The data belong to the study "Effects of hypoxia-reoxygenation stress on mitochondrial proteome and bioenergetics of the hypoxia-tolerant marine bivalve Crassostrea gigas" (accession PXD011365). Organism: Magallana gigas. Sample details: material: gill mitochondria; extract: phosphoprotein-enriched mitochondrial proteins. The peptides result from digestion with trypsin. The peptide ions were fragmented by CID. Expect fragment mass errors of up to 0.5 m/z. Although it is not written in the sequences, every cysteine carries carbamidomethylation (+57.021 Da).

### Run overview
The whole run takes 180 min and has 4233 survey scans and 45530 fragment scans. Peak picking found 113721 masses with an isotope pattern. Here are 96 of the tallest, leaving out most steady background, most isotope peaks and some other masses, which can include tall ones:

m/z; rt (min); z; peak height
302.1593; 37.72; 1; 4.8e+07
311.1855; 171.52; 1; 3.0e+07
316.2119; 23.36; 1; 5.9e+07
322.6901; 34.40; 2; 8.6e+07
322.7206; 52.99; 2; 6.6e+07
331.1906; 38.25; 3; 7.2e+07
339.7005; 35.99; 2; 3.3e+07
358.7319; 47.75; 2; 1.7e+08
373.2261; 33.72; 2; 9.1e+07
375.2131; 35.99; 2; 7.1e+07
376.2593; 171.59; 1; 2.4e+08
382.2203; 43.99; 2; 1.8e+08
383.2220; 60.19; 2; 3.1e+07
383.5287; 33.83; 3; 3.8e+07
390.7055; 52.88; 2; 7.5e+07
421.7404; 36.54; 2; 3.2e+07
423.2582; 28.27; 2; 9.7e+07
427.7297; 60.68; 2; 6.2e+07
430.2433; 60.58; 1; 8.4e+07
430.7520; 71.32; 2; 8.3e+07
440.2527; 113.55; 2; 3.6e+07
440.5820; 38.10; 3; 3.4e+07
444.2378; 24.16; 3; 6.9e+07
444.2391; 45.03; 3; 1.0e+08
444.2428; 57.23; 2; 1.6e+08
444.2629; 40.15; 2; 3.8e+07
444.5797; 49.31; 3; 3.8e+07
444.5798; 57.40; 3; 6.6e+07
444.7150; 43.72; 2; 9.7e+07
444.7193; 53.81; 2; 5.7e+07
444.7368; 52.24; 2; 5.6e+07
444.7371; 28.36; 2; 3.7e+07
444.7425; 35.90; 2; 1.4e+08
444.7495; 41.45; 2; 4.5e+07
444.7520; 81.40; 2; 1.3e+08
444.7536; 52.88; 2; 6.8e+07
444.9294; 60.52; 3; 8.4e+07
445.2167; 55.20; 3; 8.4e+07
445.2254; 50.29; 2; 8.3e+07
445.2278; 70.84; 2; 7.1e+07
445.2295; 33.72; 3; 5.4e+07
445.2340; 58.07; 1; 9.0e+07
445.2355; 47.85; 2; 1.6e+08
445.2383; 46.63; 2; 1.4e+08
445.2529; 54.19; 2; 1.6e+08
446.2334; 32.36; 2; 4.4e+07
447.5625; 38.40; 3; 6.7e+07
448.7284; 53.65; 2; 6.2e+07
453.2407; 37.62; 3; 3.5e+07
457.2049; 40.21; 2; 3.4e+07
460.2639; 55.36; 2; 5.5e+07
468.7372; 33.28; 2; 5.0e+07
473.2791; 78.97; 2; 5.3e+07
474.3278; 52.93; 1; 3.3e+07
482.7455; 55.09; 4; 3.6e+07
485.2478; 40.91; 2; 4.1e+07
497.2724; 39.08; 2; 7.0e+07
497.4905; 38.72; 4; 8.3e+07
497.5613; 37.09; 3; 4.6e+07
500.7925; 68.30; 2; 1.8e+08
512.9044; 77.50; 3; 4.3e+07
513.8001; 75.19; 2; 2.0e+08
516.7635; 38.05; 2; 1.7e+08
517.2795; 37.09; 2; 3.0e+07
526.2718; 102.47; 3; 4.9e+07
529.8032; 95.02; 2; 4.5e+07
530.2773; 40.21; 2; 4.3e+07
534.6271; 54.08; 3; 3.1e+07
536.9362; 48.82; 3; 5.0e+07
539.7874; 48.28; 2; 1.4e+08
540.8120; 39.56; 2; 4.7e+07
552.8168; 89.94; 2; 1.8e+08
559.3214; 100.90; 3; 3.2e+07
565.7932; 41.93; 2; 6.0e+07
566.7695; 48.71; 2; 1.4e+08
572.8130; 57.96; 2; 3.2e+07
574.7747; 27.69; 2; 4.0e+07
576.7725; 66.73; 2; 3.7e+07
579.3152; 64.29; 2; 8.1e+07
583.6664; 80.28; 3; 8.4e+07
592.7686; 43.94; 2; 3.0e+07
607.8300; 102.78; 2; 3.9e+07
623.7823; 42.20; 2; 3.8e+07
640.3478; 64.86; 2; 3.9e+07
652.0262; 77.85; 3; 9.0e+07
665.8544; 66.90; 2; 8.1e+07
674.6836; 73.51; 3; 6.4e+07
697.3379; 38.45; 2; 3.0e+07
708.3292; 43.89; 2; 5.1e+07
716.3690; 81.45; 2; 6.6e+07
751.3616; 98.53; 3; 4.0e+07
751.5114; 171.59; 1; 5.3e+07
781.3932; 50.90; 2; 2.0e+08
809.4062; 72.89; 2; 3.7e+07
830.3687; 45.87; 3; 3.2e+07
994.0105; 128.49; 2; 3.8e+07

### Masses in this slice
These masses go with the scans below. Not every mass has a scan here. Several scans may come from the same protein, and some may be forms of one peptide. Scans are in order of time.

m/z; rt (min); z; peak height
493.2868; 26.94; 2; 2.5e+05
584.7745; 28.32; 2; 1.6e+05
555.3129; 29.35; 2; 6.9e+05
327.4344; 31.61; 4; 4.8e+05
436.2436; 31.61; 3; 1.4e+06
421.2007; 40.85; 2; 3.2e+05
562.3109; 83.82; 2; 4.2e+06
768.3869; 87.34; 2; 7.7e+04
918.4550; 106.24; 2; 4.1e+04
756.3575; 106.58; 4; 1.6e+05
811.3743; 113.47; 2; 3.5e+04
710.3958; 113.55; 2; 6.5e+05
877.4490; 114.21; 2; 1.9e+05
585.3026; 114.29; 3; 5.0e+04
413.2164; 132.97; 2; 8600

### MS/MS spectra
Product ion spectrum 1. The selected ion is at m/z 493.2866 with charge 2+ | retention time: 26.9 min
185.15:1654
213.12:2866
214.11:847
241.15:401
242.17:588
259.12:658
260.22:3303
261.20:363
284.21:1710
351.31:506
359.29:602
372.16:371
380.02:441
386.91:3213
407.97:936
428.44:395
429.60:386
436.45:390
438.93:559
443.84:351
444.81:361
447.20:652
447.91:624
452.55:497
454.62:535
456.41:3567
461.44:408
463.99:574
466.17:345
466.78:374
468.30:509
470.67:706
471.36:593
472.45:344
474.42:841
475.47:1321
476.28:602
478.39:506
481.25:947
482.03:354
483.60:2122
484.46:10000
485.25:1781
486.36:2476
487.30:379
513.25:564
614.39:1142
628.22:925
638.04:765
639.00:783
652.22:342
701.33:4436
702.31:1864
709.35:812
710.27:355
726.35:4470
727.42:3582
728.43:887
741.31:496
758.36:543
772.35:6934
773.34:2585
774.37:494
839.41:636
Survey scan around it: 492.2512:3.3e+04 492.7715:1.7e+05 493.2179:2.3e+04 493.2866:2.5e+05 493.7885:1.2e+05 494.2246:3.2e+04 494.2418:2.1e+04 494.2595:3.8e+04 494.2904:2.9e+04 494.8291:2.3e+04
Peak labels: -
Ranked matches: no confident match

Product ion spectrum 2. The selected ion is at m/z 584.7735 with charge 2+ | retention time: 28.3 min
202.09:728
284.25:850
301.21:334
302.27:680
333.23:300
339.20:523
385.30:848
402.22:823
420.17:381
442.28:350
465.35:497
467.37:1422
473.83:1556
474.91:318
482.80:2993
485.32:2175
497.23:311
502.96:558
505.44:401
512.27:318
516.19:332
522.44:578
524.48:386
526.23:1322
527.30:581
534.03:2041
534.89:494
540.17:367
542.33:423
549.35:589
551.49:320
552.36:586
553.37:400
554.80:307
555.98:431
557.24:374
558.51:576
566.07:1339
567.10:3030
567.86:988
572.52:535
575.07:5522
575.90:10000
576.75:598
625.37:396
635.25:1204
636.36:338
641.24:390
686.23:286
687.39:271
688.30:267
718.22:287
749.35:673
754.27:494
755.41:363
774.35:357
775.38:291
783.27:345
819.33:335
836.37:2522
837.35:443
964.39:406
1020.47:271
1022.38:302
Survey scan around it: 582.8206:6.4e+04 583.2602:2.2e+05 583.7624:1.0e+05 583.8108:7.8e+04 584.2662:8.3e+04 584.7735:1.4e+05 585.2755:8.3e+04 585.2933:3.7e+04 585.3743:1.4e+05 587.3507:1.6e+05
Peak labels: b3 (333.23); b4-H2O (402.22); b4 (420.17); y8-H2O^2+ (473.83); y8^2+ (482.80); p-H2O^2+ (575.90); y5 or b6 (635.25); y6 (749.35); y7-NH3 (819.33); y7 (836.37); y7 iso1 (837.35); y8 (964.39); b9 (1022.38)
Ranked matches:
1. GFQSNTCNLK | firm

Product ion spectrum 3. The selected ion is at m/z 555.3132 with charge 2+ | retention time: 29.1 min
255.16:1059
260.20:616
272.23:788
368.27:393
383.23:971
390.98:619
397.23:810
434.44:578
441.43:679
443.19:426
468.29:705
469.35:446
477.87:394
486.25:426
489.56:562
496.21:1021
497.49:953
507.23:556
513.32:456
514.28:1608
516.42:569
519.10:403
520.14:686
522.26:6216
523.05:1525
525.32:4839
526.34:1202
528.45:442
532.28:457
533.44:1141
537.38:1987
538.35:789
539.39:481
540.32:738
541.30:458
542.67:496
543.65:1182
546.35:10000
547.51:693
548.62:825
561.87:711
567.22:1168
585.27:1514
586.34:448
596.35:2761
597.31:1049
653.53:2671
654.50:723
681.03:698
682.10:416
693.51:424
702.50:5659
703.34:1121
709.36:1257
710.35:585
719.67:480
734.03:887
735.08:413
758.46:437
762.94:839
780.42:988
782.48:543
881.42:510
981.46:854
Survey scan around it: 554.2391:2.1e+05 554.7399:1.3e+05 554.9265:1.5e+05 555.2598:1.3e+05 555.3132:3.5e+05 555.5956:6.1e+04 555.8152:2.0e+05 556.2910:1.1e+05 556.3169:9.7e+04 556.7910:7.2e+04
Peak labels: -
Ranked matches: no reliable match

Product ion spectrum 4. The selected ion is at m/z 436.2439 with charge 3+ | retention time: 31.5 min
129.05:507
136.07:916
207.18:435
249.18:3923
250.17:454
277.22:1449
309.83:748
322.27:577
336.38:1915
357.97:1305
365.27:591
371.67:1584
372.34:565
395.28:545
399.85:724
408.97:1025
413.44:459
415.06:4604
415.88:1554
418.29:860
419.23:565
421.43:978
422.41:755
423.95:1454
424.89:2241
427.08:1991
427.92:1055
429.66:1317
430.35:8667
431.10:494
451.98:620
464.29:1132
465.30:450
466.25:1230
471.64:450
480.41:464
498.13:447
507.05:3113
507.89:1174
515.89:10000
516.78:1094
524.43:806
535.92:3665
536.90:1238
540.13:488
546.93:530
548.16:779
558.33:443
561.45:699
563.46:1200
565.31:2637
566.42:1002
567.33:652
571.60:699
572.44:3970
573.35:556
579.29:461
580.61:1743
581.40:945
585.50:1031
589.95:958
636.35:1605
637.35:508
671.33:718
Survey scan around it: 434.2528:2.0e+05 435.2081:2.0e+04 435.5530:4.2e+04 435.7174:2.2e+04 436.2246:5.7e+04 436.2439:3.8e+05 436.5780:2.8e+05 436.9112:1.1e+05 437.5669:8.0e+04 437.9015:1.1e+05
Peak labels: y1-H2O (129.05); Imm-Y (136.07); a2 (249.18); b2 (277.22); b5^2+ (336.38); y3 (365.27); b6^2+ (371.67); p-H2O^3+ (430.35); y4 (464.29); y4 iso1 (465.30); b9^2+ or y9-H2O^2+ (507.05); y9^2+ (515.89); y5 (565.31); y5 iso1 (566.42); y10^2+ (572.44); y6 (636.35); y6 iso1 (637.35); b5 (671.33)
Ranked matches:
1. YLKEHATVAFK | firm

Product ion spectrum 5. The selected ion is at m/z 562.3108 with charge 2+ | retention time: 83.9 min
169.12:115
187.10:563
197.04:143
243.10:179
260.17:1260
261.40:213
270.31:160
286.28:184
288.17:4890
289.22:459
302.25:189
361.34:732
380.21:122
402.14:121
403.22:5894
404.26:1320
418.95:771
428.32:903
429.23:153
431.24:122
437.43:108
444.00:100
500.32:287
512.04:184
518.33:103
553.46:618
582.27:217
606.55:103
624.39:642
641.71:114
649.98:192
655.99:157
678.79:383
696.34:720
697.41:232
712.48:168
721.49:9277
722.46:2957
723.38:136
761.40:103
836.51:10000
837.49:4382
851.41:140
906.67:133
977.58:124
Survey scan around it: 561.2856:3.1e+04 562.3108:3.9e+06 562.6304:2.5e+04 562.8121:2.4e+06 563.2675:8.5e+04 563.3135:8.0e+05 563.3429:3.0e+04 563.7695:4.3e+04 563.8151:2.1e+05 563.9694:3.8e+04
Peak labels: a2 (260.17); b2 (288.17); y7^2+ (361.34); b3 (403.22); b3 iso1 (404.26); y8^2+ (418.95); y4 (428.32); y4 iso1 (429.23); b4 (500.32); p-H2O^2+ (553.46); y6 (624.39); b6 (696.34); b6 iso1 (697.41); y7 (721.49); y7 iso1 (722.46); y8 (836.51); y8 iso1 (837.49); b9 (977.58)
Ranked matches:
1. TWDPPVPLAK | firm

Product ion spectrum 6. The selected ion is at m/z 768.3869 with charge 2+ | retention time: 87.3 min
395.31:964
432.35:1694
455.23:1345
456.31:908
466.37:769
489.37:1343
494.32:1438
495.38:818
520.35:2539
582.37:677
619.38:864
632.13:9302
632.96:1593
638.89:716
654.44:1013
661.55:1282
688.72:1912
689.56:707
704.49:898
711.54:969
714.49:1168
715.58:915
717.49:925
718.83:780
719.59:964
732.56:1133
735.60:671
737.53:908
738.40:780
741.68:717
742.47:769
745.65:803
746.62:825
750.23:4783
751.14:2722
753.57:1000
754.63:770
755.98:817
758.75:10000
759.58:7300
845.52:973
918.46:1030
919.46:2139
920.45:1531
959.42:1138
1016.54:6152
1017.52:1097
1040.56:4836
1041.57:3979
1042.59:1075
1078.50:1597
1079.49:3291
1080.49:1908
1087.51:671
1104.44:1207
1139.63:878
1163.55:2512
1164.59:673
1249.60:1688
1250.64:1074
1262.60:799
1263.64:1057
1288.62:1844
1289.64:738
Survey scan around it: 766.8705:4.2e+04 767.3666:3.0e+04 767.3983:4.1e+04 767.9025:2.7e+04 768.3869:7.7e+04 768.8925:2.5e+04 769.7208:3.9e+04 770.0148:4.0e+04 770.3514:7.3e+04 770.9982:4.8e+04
Peak labels: y4 (432.35); b5 (520.35); y11^2+ (582.37); y12^2+ (638.89); y7 (717.49); y8 (845.52); y9 (959.42); y10 (1016.54); y10 iso1 (1017.52); b11-NH3 (1087.51); b11 (1104.44); y11 (1163.55); y11 iso1 (1164.59); b13 (1288.62); b13 iso1 (1289.64)
Ranked matches:
1. GSDLFGNQDAVAITK | firm

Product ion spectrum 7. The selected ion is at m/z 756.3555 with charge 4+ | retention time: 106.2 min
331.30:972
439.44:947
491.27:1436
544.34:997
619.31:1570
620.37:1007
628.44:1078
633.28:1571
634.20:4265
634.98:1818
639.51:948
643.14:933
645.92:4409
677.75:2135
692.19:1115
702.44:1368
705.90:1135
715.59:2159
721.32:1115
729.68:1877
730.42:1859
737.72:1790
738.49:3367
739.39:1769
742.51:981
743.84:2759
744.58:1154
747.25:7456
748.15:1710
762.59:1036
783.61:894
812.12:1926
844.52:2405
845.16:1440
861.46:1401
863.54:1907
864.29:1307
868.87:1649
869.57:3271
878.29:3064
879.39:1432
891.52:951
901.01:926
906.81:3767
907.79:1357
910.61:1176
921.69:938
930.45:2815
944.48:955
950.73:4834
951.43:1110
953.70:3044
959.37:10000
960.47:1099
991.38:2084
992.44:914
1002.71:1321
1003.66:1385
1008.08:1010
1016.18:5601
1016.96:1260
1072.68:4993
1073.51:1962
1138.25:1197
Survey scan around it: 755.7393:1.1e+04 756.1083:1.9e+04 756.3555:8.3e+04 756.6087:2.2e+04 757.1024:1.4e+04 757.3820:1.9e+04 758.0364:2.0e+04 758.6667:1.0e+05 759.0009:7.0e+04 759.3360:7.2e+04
Peak labels: y5 (491.27); y6 (619.31); b16^3+ (634.20); b11^2+ (677.75); y7 (747.25); y7 iso1 (748.15); b15^2+ (869.57); y8 (878.29); y8 iso1 (879.39); b23^3+ (906.81); b16^2+ (950.73); y9 (991.38); y9 iso1 (992.44); b17^2+ (1016.18); b18^2+ (1072.68)
Ranked matches:
1. KYEYN[Deamidated]GPRDETGIVNYMIMQQGEASK | tentative
2. KYEYNGPRDETGIVNYMIMQQGEASK with an M+1 precursor | tentative

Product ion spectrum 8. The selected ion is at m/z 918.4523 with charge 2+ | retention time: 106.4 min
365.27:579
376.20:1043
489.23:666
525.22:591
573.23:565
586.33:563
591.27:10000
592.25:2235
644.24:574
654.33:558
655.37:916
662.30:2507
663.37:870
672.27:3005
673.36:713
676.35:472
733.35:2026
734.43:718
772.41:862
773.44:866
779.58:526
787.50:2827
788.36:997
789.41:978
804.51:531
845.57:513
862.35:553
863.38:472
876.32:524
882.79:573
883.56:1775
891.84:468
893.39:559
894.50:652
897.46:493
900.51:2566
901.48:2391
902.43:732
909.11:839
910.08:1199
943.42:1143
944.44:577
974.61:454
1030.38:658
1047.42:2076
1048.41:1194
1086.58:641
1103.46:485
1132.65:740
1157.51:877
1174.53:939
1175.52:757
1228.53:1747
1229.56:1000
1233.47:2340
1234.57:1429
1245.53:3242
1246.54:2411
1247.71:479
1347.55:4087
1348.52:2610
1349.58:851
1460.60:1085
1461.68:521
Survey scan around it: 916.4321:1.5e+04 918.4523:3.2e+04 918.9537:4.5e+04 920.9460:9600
Peak labels: y3 (365.27); b3 (376.20); b4 (489.23); y5-H2O (573.23); b5-NH3 (586.33); y5 (591.27); y5 iso1 (592.25); y6-H2O (644.24); y6 (662.30); y6 iso1 (663.37); y7 (733.35); y7 iso1 (734.43); b6-NH3 (772.41); y14^2+ (787.50); b6 (789.41); y8 (862.35); b7-NH3 (900.51); b8 (974.61); y10-NH3 (1030.38); y10 (1047.42); y10 iso1 (1048.41); b9-NH3 (1086.58); b9 (1103.46); b10-NH3 (1157.51); b10 (1174.53); b10 iso1 (1175.52); b11-NH3 (1228.53); b11-NH3 iso1 (1229.56); y11 (1233.47); y11 iso1 (1234.57); b11 (1245.53); b11 iso1 (1246.54); y12 (1347.55); y12 iso1 (1348.52); y13 (1460.60); y13 iso1 (1461.68)
Ranked matches:
1. YVLINWQGEAAPESMK | firm

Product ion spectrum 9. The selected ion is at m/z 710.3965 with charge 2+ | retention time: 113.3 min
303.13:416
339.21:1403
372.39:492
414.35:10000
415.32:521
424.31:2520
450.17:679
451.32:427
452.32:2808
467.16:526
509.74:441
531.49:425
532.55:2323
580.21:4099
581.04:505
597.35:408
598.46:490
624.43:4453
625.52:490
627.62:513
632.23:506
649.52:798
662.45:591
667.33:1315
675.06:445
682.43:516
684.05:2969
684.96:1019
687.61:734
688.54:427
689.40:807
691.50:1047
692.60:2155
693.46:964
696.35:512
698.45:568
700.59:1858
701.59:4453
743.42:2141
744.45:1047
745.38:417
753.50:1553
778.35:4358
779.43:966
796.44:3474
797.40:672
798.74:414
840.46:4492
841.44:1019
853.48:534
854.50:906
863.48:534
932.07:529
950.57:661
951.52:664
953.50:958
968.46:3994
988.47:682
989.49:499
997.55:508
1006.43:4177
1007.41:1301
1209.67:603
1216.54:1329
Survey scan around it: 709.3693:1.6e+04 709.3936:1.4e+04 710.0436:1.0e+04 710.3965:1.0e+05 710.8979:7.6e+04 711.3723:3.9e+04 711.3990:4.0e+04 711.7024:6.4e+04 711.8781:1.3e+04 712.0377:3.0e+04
Peak labels: b3 (339.21); y4 (414.35); y4 iso1 (415.32); a4 (424.31); b4 (452.32); y10-H2O^2+ (532.55); b5 (580.21); b5 iso1 (581.04); y11^2+ (598.46); y6 (624.43); y6 iso1 (625.52); b6 (667.33); p-H2O^2+ (701.59); y7 (753.50); b7-H2O (778.35); b7 (796.44); b7 iso1 (797.40); y8 (840.46); y8 iso1 (841.44); y9-H2O (950.57); y9-NH3 (951.52); y9 (968.46); b9-H2O (988.47); b9 (1006.43); b9 iso1 (1007.41); b11 (1216.54)
Ranked matches:
1. [Gln->pyro-Glu]-QLNIQSEPIPLGK | firm

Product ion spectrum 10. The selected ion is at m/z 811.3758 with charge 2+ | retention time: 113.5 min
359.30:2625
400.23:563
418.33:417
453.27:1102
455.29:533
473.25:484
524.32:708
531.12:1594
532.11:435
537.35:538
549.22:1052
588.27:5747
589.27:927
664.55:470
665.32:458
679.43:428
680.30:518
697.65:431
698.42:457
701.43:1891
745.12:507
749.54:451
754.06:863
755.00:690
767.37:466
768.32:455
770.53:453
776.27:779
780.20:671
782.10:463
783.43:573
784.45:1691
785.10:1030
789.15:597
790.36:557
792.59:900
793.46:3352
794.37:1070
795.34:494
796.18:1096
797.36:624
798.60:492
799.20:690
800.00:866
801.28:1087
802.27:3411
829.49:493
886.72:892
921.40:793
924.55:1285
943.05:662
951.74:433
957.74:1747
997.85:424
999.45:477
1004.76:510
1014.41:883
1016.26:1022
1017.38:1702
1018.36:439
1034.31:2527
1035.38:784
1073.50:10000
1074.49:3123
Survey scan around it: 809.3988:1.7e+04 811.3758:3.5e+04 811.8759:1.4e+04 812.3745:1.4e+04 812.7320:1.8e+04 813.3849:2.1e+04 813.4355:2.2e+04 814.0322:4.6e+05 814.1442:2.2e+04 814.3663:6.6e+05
Peak labels: b4-H2O (400.23); b4 (418.33); y4-H2O (473.25); b5-H2O (531.12); b5 (549.22); y5 (588.27); y5 iso1 (589.27); y6 (701.43); y13^2+ (754.06); b7-NH3 (776.27); b7 (793.46); b7 iso1 (794.37); p-H2O^2+ (802.27); y7 (829.49); b8 (921.40); b9-NH3 (1017.38); b9-NH3 iso1 (1018.36); b9 (1034.31); b9 iso1 (1035.38); y9 (1073.50); y9 iso1 (1074.49)
Ranked matches:
1. DTNSMPFQLPGQMR | good

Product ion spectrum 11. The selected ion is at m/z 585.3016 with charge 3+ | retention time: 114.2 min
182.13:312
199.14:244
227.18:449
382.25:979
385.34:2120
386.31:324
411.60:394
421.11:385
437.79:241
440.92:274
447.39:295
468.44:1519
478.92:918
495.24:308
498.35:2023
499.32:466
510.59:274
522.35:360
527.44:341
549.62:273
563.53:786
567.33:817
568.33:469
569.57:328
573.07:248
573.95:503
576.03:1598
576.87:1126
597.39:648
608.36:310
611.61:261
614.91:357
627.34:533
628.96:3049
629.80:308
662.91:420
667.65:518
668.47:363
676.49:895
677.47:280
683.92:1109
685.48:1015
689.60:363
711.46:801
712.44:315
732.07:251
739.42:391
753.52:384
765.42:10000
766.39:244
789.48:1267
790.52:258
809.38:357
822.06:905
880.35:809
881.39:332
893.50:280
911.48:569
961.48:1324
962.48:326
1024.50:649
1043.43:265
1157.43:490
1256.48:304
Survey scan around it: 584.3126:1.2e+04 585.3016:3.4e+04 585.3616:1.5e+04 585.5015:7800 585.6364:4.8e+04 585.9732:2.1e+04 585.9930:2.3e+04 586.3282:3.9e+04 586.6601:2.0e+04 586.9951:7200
Peak labels: y3 (385.34); y3 iso1 (386.31); b4 (421.11); y7^2+ (437.79); y4 (498.35); y4 iso1 (499.32); b9^2+ (522.35); y5 (597.39); b11^2+ (628.96); b12-H2O^2+ (676.49); b12^2+ (685.48); y6 (711.46); y6 iso1 (712.44); y13^2+ (753.52); b7 (809.38); b8 (880.35); b8 iso1 (881.39); b9 (1043.43); b10 (1157.43); b11 (1256.48)
Ranked matches:
1. FTGDPYQAYNVLPLR | good

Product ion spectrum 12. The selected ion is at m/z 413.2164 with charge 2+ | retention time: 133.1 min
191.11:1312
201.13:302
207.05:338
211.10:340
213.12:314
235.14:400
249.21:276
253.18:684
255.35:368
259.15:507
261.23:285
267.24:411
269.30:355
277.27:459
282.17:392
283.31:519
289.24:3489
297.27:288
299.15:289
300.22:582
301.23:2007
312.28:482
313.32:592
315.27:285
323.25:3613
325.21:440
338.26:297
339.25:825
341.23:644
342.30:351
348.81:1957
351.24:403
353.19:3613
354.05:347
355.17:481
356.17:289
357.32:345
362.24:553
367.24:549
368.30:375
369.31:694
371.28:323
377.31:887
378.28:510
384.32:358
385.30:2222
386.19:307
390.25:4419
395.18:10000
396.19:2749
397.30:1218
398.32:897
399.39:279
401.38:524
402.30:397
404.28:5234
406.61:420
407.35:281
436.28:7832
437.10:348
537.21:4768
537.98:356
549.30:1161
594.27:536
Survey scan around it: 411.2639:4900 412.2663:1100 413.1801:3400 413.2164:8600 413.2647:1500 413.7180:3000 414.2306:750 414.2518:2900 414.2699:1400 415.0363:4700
Peak labels: a2 (249.21); b2-H2O (259.15); y3 (289.24); y6^2+ (348.81); a3 (362.24); b3 (390.25); p-H2O^2+ (404.28); y4 (436.28); y4 iso1 (437.10); b4 (537.21); y5 (549.30); b5 (594.27)
Ranked matches:
1. [Acetyl]-SFLFGGR | good

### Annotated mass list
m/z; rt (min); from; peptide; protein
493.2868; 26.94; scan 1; unknown; -
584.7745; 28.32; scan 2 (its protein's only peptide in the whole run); GFQSNTCNLK; Neurogenic locus notch-like protein 2 (K1QB90) (rests on one peptide)
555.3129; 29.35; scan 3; unknown; -
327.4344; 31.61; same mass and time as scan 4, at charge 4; YLKEHATVAFK; Protein disulfide-isomerase (K1QCC9)
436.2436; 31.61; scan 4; YLKEHATVAFK; Protein disulfide-isomerase (K1QCC9)
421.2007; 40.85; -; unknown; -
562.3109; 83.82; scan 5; TWDPPVPLAK; Protein disulfide-isomerase (K1QCC9)
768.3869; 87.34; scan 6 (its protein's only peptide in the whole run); GSDLFGNQDAVAITK; Vacuolar protein sorting-associated protein 45 (A0A8W8HZ89) (rests on one peptide)
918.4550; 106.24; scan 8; YVLINWQGEAAPESMK; Coactosin-like protein (K1R3G2)
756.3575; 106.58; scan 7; KYEYN[Deamidated]GPRDETGIVNYMIMQQGEASK (modification uncertain); Protein disulfide-isomerase (K1QCC9)
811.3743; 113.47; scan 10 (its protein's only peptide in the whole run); DTNSMPFQLPGQMR; Nicotinamide riboside kinase 1 (K1QMW5) (rests on one peptide)
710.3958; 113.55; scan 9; [Gln->pyro-Glu]-QLNIQSEPIPLGK; Protein disulfide-isomerase (K1QCC9)
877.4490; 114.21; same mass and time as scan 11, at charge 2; FTGDPYQAYNVLPLR; RNA (guanine-9-)-methyltransferase domain-containing protein 1 (A0A8W8LX64)
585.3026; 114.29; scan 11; FTGDPYQAYNVLPLR; RNA (guanine-9-)-methyltransferase domain-containing protein 1 (A0A8W8LX64)
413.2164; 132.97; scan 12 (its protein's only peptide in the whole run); [Acetyl]-SFLFGGR; MOB kinase activator 1B (A0A8W8IFH3) (rests on one peptide)

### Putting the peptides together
- Scans 4, 5, 7 and 9: 4 peptides of Protein disulfide-isomerase (CGI_10019057, K1QCC9, Magallana gigas). These scans cover residues 90-99, 201-213, 242-267 and 607-617 of its 622 residues.